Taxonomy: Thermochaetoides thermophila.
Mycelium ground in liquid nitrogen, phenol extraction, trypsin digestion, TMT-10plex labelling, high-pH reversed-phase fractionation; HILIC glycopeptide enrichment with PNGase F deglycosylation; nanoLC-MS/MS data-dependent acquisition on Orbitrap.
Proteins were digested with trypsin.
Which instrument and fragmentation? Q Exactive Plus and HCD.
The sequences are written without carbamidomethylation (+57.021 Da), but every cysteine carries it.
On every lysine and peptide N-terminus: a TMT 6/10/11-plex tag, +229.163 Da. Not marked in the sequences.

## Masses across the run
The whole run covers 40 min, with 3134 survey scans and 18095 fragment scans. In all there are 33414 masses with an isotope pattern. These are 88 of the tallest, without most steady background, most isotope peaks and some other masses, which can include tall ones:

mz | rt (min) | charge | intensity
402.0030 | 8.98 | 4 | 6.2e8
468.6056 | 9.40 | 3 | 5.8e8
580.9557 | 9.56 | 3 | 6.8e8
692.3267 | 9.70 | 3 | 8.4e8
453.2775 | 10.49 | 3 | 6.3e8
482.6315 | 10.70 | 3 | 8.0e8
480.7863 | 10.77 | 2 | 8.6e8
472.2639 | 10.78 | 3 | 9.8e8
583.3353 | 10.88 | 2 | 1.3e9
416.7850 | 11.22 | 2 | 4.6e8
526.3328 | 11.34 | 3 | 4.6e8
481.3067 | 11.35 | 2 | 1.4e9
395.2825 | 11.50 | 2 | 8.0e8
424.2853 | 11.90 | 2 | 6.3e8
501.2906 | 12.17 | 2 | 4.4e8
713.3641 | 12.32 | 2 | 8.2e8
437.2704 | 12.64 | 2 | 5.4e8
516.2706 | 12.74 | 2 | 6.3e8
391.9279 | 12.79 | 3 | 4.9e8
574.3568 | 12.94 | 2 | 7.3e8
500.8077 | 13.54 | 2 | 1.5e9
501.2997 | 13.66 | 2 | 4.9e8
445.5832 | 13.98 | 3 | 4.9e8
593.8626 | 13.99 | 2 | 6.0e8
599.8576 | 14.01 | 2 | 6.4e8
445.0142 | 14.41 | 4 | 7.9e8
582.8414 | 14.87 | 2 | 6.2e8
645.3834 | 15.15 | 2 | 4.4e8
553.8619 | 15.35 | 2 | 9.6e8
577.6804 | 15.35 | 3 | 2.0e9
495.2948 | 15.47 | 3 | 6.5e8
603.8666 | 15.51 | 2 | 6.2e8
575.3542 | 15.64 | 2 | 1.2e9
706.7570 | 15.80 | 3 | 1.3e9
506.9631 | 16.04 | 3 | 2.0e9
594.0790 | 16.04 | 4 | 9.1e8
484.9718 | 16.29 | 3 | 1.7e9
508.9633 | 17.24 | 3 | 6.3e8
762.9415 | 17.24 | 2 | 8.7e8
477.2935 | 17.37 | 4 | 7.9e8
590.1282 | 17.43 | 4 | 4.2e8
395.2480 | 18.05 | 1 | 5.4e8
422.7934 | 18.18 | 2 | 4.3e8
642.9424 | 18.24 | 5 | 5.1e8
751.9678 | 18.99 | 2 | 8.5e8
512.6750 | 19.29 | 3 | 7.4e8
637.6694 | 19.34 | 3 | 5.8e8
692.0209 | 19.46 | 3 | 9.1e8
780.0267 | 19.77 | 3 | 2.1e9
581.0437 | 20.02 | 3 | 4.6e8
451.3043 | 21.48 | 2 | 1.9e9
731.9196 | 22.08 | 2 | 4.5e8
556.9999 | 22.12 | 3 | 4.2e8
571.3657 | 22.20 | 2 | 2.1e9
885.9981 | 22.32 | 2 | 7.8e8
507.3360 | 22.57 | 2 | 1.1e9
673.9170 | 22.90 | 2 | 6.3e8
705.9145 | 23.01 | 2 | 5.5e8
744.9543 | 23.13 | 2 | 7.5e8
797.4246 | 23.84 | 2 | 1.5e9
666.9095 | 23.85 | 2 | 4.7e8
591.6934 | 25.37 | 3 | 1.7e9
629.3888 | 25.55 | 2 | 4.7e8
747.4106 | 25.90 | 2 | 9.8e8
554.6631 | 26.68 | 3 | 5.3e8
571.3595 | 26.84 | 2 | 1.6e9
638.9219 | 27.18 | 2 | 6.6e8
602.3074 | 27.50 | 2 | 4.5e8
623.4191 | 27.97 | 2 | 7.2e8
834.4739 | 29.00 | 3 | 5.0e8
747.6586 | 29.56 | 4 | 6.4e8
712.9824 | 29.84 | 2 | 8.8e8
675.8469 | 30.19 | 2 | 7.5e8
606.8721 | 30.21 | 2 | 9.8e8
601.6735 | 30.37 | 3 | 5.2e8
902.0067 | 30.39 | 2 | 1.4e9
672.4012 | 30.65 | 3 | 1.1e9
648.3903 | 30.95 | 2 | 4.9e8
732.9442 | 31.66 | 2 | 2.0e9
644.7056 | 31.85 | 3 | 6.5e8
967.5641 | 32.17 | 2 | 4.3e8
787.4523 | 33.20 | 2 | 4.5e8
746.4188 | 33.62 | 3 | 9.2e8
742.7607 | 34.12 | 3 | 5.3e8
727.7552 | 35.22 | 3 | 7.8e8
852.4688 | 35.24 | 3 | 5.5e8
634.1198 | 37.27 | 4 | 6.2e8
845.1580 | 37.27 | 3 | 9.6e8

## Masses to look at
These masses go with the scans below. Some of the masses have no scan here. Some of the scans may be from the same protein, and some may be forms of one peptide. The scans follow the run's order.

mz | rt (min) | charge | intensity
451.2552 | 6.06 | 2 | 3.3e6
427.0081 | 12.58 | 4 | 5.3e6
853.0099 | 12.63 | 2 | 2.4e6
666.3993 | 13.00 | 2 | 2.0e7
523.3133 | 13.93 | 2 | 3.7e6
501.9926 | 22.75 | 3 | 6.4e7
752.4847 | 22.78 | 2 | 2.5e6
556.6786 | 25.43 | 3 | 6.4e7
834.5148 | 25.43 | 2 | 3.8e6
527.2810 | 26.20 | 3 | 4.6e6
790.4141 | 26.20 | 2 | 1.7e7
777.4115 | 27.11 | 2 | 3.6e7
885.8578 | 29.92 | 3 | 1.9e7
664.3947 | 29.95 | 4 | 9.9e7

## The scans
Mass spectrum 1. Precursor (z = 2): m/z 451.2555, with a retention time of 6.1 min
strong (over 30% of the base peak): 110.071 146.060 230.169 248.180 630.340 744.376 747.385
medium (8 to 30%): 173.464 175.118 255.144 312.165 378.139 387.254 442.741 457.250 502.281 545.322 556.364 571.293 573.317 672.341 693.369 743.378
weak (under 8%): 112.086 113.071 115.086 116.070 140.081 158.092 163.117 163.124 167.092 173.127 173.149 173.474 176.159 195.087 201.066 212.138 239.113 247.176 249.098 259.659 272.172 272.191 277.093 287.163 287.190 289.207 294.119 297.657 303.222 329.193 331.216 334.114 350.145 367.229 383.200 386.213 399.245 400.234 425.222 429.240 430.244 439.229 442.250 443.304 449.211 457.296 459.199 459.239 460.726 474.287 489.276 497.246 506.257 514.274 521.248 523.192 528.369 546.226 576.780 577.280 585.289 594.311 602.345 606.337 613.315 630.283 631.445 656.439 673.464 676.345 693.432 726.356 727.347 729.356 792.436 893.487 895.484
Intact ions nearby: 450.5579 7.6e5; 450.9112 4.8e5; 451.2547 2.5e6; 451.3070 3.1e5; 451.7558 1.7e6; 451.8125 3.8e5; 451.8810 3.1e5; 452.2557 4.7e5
Possible peptides:
  TGNAGPR | 80%
Peaks accounted for:
m/z 112.09: imm. R-NH3
m/z 158.09: y1-NH3
m/z 175.12: y1
m/z 230.17: cleaved tag
m/z 255.14: y2-NH3
m/z 272.17: y2
m/z 303.22: a1
m/z 312.17: y3-NH3
m/z 329.19: y3
m/z 331.22: b1
m/z 383.20: y4-NH3
m/z 442.25: precursor-H2O 2+
m/z 442.74: precursor-NH3 2+
m/z 474.29: a3
m/z 497.25: y5-NH3
m/z 502.28: b3
m/z 514.27: y5
m/z 545.32: a4
m/z 571.29: y6
m/z 573.32: b4
m/z 602.35: a5
m/z 613.32: b5-NH3
m/z 630.34: b5

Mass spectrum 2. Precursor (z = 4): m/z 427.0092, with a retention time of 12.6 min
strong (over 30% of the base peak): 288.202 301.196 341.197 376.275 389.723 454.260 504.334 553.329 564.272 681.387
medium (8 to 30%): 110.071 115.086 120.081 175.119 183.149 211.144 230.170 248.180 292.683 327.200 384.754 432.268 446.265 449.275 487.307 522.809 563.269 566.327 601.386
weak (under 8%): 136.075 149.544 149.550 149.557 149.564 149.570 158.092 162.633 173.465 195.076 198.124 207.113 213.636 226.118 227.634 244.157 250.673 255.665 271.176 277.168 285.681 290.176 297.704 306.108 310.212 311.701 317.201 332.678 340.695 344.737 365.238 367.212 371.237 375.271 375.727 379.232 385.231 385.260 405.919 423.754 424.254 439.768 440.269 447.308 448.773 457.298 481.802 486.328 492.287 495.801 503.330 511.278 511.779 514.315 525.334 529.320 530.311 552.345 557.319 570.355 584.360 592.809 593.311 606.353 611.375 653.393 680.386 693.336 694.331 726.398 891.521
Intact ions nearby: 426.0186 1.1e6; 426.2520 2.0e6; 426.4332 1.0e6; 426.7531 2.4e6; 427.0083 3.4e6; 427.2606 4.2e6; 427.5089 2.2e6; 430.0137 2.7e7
Possible peptides:
  SHVQPLVNPQK | 99%
Peaks accounted for:
m/z 110.07: imm. H
m/z 183.15: PL-CO internal
m/z 198.12: QP-CO internal
m/z 211.14: PL internal
m/z 226.12: QP internal
m/z 227.63: b2 2+
m/z 230.17: cleaved tag
m/z 244.16: y2-NH3 2+
m/z 277.17: b3 2+
m/z 292.68: y3-NH3 2+
m/z 301.20: y3 2+
m/z 310.21: PLV internal
m/z 317.20: b1
m/z 327.20: LVN internal
m/z 341.20: b4 2+
m/z 376.28: y1
m/z 389.72: b5 2+
m/z 424.25: PLVN internal
m/z 446.27: b6 2+
m/z 454.26: b2
m/z 487.31: y2-NH3
m/z 495.80: b7 2+
m/z 504.33: y2
m/z 525.33: a3
m/z 553.33: b3
m/z 584.36: y3-NH3
m/z 601.39: y3
m/z 653.39: a4
m/z 681.39: b4
m/z 891.52: b6

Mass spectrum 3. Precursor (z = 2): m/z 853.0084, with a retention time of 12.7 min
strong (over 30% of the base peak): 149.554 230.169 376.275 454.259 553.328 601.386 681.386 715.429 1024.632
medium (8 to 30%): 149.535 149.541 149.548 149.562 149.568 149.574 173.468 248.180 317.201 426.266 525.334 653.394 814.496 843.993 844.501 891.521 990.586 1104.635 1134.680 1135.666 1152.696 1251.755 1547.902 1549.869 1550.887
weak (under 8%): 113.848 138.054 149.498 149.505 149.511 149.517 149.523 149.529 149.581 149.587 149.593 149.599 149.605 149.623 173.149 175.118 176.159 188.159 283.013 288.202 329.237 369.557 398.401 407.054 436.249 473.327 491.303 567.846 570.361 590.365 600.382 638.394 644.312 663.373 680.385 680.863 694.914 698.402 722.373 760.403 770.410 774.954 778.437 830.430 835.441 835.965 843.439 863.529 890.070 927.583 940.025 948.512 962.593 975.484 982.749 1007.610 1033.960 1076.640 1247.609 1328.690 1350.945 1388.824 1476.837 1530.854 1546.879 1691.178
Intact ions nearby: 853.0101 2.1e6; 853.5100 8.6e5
The same neutral mass as scan 2, at another charge and at about the same time. The peaks in common include scan 2's b1, b2, b3, b4, b6, y1 and y3.
Possible peptides:
  SHVQPLVNPQK | 99%
Peaks accounted for:
m/z 230.17: cleaved tag
m/z 317.20: b1
m/z 376.28: y1
m/z 426.27: a2
m/z 436.25: b2-H2O
m/z 454.26: b2
m/z 525.33: a3
m/z 553.33: b3
m/z 601.39: y3
m/z 653.39: a4
m/z 663.37: b4-H2O
m/z 681.39: b4
m/z 694.91: y10 2+
m/z 698.40: y4-NH3
m/z 715.43: y4
m/z 778.44: b5
m/z 814.50: y5
m/z 844.50: precursor-NH3 2+
m/z 863.53: a6
m/z 891.52: b6
m/z 927.58: y6
m/z 962.59: a7
m/z 990.59: b7
m/z 1007.61: y7-NH3
m/z 1024.63: y7
m/z 1076.64: a8
m/z 1104.64: b8
m/z 1135.67: y8-NH3
m/z 1152.70: y8
m/z 1251.76: y9
m/z 1388.82: y10

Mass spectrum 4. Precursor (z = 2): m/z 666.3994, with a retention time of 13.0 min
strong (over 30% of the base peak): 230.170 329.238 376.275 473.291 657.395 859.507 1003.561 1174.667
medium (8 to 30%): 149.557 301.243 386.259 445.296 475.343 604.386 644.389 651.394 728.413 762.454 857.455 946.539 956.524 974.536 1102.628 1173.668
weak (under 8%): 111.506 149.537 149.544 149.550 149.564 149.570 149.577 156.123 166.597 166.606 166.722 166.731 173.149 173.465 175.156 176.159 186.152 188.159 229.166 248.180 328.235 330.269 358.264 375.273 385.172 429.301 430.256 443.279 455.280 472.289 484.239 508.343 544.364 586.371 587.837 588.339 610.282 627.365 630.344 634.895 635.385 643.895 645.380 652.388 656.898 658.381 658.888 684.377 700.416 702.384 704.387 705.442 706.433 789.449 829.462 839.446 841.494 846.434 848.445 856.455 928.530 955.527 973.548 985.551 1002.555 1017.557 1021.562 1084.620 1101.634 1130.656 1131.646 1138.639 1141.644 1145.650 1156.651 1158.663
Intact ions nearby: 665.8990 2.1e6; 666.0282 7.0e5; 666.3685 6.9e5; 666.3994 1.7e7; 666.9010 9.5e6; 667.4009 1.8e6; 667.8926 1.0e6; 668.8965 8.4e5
Possible peptides:
  VGSPGTEVK | 99%
Peaks accounted for:
m/z 230.17: cleaved tag
m/z 301.24: a1
m/z 329.24: b1
m/z 358.26: a2
m/z 376.28: y1
m/z 385.17: PGTE internal
m/z 386.26: b2
m/z 430.26: y6 2+
m/z 445.30: a3
m/z 455.28: b3-H2O
m/z 473.29: b3
m/z 475.34: y2
m/z 484.24: PGTEV internal
m/z 586.37: y3-H2O
m/z 604.39: y3
m/z 627.37: b5
m/z 657.40: precursor-H2O 2+
m/z 700.42: a6
m/z 728.41: b6
m/z 762.45: y5
m/z 829.46: a7
m/z 839.45: b7-H2O
m/z 841.49: y6-H2O
m/z 857.46: b7
m/z 859.51: y6
m/z 928.53: y7-H2O
m/z 946.54: y7
m/z 956.52: b8
m/z 985.55: y8-H2O
m/z 1003.56: y8

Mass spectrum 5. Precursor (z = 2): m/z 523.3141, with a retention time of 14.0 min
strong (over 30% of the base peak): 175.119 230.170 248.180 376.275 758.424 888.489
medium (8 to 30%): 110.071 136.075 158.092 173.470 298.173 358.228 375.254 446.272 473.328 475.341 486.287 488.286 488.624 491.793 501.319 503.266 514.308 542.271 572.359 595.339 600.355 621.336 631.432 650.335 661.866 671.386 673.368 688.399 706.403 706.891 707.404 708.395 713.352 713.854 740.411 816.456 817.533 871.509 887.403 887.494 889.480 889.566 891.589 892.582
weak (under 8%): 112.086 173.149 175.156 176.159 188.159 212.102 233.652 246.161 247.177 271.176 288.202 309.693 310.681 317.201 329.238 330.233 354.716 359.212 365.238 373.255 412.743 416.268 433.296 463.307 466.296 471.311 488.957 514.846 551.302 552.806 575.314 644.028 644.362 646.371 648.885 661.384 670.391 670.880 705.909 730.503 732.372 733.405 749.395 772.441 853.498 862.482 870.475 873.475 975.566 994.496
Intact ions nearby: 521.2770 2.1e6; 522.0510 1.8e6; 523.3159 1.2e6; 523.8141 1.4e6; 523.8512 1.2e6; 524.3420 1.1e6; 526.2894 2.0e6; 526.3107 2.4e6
Possible peptides:
  QLEASIR | 85%
  QLESALR | 10%
Another sequence also explains some of the peaks.
Peaks accounted for (best match):
m/z 112.09: imm. R-NH3
m/z 158.09: y1-NH3
m/z 175.12: y1
m/z 230.17: cleaved tag
m/z 271.18: y2-NH3
m/z 288.20: y2
m/z 330.23: a1
m/z 358.23: b1
m/z 446.27: y4
m/z 471.31: b2
m/z 514.31: precursor-H2O 2+
m/z 572.36: a3
m/z 575.31: y5
m/z 600.36: b3
m/z 670.39: y6-H2O
m/z 671.39: b4
m/z 688.40: y6
m/z 740.41: b5-H2O
m/z 758.42: b5
m/z 853.50: b6-H2O
m/z 871.51: b6

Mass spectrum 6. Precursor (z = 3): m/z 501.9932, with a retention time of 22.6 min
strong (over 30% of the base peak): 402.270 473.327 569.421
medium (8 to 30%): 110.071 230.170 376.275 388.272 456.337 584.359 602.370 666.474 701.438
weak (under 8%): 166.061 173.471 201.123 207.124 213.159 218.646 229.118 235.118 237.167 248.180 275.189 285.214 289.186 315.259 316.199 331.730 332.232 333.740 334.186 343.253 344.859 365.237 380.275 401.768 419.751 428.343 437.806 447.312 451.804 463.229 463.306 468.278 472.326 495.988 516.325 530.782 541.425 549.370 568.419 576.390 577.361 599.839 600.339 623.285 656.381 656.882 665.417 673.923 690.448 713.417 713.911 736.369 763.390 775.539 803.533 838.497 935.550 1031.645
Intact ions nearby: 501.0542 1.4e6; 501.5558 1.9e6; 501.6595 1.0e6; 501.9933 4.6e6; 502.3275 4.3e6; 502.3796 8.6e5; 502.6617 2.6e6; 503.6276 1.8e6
Possible peptides:
  LLLPHVEPK | 99%
Peaks accounted for:
m/z 110.07: imm. H
m/z 201.12: VE-CO internal
m/z 207.12: PH-CO internal
m/z 229.12: VE internal
m/z 230.17: cleaved tag
m/z 235.12: PH internal
m/z 237.17: y2 2+
m/z 315.26: a1
m/z 334.19: PHV internal
m/z 343.25: b1
m/z 376.28: y1
m/z 402.27: b5 2+
m/z 419.75: y5 2+
m/z 428.34: a2
m/z 451.80: b6 2+
m/z 456.34: b2
m/z 463.23: PHVE internal
m/z 468.28: y6 2+
m/z 473.33: y2
m/z 495.99: precursor-H2O 3+
m/z 516.33: b7 2+
m/z 541.43: a3
m/z 569.42: b3
m/z 584.36: y3-H2O
m/z 602.37: y3
m/z 666.47: b4
m/z 701.44: y4
m/z 775.54: a5
m/z 803.53: b5
m/z 838.50: y5
m/z 935.55: y6
m/z 1031.65: b7

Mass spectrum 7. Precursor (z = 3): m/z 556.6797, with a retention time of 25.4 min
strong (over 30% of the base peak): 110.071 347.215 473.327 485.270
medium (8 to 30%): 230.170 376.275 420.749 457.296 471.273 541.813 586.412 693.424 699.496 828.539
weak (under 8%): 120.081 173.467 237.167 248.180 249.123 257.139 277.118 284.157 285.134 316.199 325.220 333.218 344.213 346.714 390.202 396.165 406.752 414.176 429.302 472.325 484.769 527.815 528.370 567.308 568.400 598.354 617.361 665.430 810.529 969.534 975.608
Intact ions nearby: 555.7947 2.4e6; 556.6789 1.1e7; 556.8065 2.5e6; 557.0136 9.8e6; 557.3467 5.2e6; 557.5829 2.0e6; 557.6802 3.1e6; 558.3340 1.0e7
Possible peptides:
  GGIVHFEILPK | 99%
Peaks accounted for:
m/z 110.07: imm. H
m/z 120.08: imm. F
m/z 230.17: cleaved tag
m/z 237.17: y2 2+
m/z 249.12: FE-CO internal
m/z 257.14: HF-CO internal
m/z 277.12: FE internal
m/z 285.13: HF internal
m/z 344.21: b2
m/z 347.22: b5 2+
m/z 376.28: y1
m/z 390.20: FEI internal
m/z 396.17: HFE-H2O internal
m/z 414.18: HFE internal
m/z 420.75: b6 2+
m/z 429.30: a3
m/z 457.30: b3
m/z 473.33: y2
m/z 485.27: b7 2+
m/z 541.81: b8 2+
m/z 568.40: y3-H2O
m/z 586.41: y3
m/z 598.35: b9 2+
m/z 665.43: a5
m/z 693.42: b5
m/z 699.50: y4
m/z 810.53: y5-H2O
m/z 828.54: y5
m/z 969.53: b7
m/z 975.61: y6

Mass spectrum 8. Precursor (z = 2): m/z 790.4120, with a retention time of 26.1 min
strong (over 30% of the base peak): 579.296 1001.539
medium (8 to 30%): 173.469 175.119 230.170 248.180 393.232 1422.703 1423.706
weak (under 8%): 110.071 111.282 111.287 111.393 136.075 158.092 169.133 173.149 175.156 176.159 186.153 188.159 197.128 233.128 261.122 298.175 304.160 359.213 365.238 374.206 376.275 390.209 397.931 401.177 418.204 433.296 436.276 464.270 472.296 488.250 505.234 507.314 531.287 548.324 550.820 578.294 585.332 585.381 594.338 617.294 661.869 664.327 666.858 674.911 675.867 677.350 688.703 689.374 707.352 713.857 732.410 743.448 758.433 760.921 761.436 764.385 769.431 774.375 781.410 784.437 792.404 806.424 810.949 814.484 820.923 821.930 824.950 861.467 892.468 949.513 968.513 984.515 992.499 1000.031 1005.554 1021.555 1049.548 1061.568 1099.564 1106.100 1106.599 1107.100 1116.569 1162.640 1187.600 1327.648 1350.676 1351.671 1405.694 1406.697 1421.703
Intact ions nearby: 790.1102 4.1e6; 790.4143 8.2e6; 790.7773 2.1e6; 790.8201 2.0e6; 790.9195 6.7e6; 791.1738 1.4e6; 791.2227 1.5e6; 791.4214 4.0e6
Possible peptides:
  YADPLPYLNER | 90%
Peaks accounted for:
m/z 136.08: imm. Y
m/z 158.09: y1-NH3
m/z 175.12: y1
m/z 230.17: cleaved tag
m/z 233.13: PY-CO internal
m/z 261.12: PY internal
m/z 304.16: y2
m/z 365.24: a1
m/z 374.21: LPY internal
m/z 393.23: b1
m/z 401.18: y3-NH3
m/z 418.20: y3
m/z 436.28: a2
m/z 464.27: b2
m/z 488.25: PYLN internal
m/z 531.29: y4
m/z 579.30: b3
m/z 617.29: PYLNE internal
m/z 774.38: y6-NH3
m/z 781.41: precursor-H2O 2+
m/z 984.52: y8-NH3
m/z 1001.54: y8
m/z 1021.56: a7
m/z 1049.55: b7
m/z 1116.57: y9
m/z 1162.64: b8
m/z 1187.60: y10

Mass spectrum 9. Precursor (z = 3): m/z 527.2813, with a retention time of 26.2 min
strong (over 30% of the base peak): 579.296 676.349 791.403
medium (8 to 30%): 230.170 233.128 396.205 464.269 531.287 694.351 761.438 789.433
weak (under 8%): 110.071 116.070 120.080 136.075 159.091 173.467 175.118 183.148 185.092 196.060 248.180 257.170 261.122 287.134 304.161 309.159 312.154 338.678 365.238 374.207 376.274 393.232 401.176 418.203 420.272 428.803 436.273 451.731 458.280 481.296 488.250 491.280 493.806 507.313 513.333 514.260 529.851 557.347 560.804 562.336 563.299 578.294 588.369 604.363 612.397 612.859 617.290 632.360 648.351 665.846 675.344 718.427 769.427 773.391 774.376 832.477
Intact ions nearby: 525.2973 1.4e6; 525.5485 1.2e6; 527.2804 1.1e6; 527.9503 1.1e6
Same neutral mass as scan 8, at another charge and at about the same time. Shared peaks include scan 8's b1, b2, b3, y1, y2, y3 and y4.
Possible peptides:
  YADPLPYLNER | 99%
Peaks accounted for:
m/z 136.08: imm. Y
m/z 175.12: y1
m/z 230.17: cleaved tag
m/z 233.13: PY-CO internal
m/z 261.12: PY internal
m/z 287.13: y2-NH3
m/z 304.16: y2
m/z 365.24: a1
m/z 374.21: LPY internal
m/z 393.23: b1
m/z 396.21: y6 2+
m/z 401.18: y3-NH3
m/z 418.20: y3
m/z 436.27: a2
m/z 464.27: b2
m/z 488.25: PYLN internal
m/z 514.26: y4-NH3
m/z 531.29: y4
m/z 579.30: b3
m/z 617.29: PYLNE internal
m/z 648.35: a4
m/z 676.35: b4
m/z 694.35: y5
m/z 761.44: a5
m/z 773.39: y6-H2O
m/z 774.38: y6-NH3
m/z 789.43: b5
m/z 791.40: y6

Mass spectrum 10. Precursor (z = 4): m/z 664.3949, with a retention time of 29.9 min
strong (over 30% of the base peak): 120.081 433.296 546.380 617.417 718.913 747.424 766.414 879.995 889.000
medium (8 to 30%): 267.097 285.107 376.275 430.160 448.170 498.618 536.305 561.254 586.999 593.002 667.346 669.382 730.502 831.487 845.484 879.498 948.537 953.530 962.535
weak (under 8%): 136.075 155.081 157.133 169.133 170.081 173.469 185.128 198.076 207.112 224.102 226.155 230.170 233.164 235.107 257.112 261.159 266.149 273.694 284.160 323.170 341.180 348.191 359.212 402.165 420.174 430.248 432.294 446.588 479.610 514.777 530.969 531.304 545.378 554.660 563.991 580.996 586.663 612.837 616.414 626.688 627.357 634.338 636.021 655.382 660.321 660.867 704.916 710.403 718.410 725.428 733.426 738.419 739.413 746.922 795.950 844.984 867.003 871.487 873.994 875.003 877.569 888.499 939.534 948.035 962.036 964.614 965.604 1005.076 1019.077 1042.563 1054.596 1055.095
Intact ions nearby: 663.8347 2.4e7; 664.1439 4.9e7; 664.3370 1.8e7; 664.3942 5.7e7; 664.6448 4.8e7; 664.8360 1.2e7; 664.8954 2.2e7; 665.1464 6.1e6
Possible peptides:
  EAGFHTRPVLVGPVSFLALGK selected as M+1 | 99%
Peaks accounted for:
m/z 120.08: imm. F
m/z 155.08: GP internal
m/z 157.13: LA-CO internal
m/z 185.13: LA internal
m/z 207.11: SF-CO internal
m/z 230.17: cleaved tag
m/z 233.16: FL-CO internal
m/z 235.11: SF internal
m/z 261.16: FL internal
m/z 266.15: PVS-H2O internal
m/z 273.69: y3 2+
m/z 284.16: PVS internal
m/z 341.18: GPVS internal
m/z 348.19: SFL internal
m/z 359.21: b1
m/z 376.28: y1
m/z 430.25: b2
m/z 433.30: y2
m/z 446.59: b10 3+
m/z 479.61: b11 3+
m/z 498.62: b12 3+
m/z 514.78: b7 2+
m/z 530.97: b13 3+
m/z 531.30: b13 3+ 13C
m/z 546.38: y3
m/z 563.99: b14 3+
m/z 593.00: b15 3+
m/z 612.84: b9 2+
m/z 617.42: y4
m/z 634.34: b4
m/z 660.87: b10-NH3 2+
m/z 669.38: b10 2+
m/z 710.40: b11-NH3 2+
m/z 718.91: b11 2+
m/z 730.50: y5
m/z 738.42: b12-H2O 2+
m/z 747.42: b12 2+
m/z 795.95: b13 2+
m/z 845.48: b14 2+
m/z 877.57: y6
m/z 880.00: b15-H2O 2+
m/z 889.00: b15 2+
m/z 953.53: b16-H2O 2+
m/z 962.54: b16 2+
m/z 1019.08: b17 2+
m/z 1054.60: b18 2+
m/z 1055.10: b18 2+ 13C

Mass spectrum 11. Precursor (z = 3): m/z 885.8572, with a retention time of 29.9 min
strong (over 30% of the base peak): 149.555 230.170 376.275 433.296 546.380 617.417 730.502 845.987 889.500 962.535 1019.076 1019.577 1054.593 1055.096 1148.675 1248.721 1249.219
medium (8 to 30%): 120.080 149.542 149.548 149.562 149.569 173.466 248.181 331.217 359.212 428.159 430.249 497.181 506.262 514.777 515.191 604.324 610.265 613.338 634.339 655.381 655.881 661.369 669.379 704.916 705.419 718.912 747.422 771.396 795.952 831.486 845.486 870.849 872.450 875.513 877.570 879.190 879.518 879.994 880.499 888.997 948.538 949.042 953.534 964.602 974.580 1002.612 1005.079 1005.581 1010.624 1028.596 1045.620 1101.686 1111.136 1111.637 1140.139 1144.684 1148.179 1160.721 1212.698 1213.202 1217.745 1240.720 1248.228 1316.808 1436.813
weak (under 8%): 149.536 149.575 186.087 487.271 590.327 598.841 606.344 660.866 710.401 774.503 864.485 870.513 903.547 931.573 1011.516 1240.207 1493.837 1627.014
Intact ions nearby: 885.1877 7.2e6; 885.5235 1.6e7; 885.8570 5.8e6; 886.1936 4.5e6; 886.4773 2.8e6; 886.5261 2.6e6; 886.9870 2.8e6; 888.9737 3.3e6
Possible peptides:
  EAGFHTRPVLVGPVSFLALGK selected as M+2 | 99%
Peaks accounted for:
m/z 120.08: imm. F
m/z 230.17: cleaved tag
m/z 331.22: a1
m/z 359.21: b1
m/z 376.28: y1
m/z 430.25: b2
m/z 433.30: y2
m/z 487.27: b3
m/z 506.26: b7-NH3 2+
m/z 514.78: b7 2+
m/z 546.38: y3
m/z 604.32: b9-NH3 2+
m/z 606.34: a4
m/z 617.42: y4
m/z 634.34: b4
m/z 660.87: b10-NH3 2+
m/z 661.37: b10-NH3 2+ 13C
m/z 669.38: b10 2+
m/z 710.40: b11-NH3 2+
m/z 718.91: b11 2+
m/z 730.50: y5
m/z 747.42: b12 2+
m/z 771.40: b5
m/z 795.95: b13 2+
m/z 845.49: b14 2+
m/z 845.99: b14 2+ 13C
m/z 872.45: b6
m/z 877.57: y6
m/z 879.19: precursor-H2O 3+
m/z 879.52: precursor-NH3 3+
m/z 879.99: b15-H2O 2+
m/z 880.50: b15-H2O 2+ 13C
m/z 889.00: b15 2+
m/z 889.50: b15 2+ 13C
m/z 953.53: b16-H2O 2+
m/z 962.54: b16 2+
m/z 964.60: y7
m/z 1010.62: y17 2+
m/z 1011.52: b7-NH3
m/z 1019.08: b17 2+
m/z 1019.58: b17 2+ 13C
m/z 1054.59: b18 2+
m/z 1055.10: b18 2+ 13C
m/z 1111.14: b19 2+
m/z 1111.64: b19 2+ 13C
m/z 1148.18: y20 2+
m/z 1148.68: y20 2+ 13C
m/z 1160.72: y9
m/z 1217.75: y10
m/z 1316.81: y11
m/z 1436.81: b11
m/z 1493.84: b12

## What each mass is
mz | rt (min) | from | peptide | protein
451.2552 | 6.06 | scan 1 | TGNAGPR (uncertain) | -
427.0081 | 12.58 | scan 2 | SHVQPLVNPQK | Acetolactate synthase (G0S4K5)
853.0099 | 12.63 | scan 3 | SHVQPLVNPQK | Acetolactate synthase (G0S4K5)
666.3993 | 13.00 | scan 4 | VGSPGTEVK | Uncharacterized protein (G0S0F5)
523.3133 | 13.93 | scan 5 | QLEASIR | Acetolactate synthase (G0S4K5)
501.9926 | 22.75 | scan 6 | LLLPHVEPK | Acetolactate synthase (G0S4K5)
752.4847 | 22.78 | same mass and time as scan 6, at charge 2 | LLLPHVEPK | Acetolactate synthase (G0S4K5)
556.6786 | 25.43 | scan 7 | GGIVHFEILPK | Acetolactate synthase (G0S4K5)
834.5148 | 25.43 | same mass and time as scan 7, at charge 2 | GGIVHFEILPK | Acetolactate synthase (G0S4K5)
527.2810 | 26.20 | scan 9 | YADPLPYLNER | Uncharacterized protein (G0S0F5)
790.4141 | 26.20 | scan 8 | YADPLPYLNER | Uncharacterized protein (G0S0F5)
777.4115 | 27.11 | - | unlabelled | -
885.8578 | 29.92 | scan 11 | EAGFHTRPVLVGPVSFLALGK selected as M+2 | 5-methyltetrahydropteroyltriglutamate--homocysteine S-methyltransferase (G0S4R4)
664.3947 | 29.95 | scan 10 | EAGFHTRPVLVGPVSFLALGK selected as M+1 | 5-methyltetrahydropteroyltriglutamate--homocysteine S-methyltransferase (G0S4R4)

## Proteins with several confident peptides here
- Scans 2, 3, 5, 6 and 7: 4 peptides of Acetolactate synthase (CTHT_0031330, G0S4K5, Chaetomium thermophilum). These scans cover residues 75-85, 289-295, 406-416 and 438-446 of its 696 residues.
- Scans 4, 8 and 9: 2 peptides of Uncharacterized protein (CTHT_0009840, G0S0F5, Chaetomium thermophilum). These scans cover residues 24-34 and 119-127 of its 294 residues.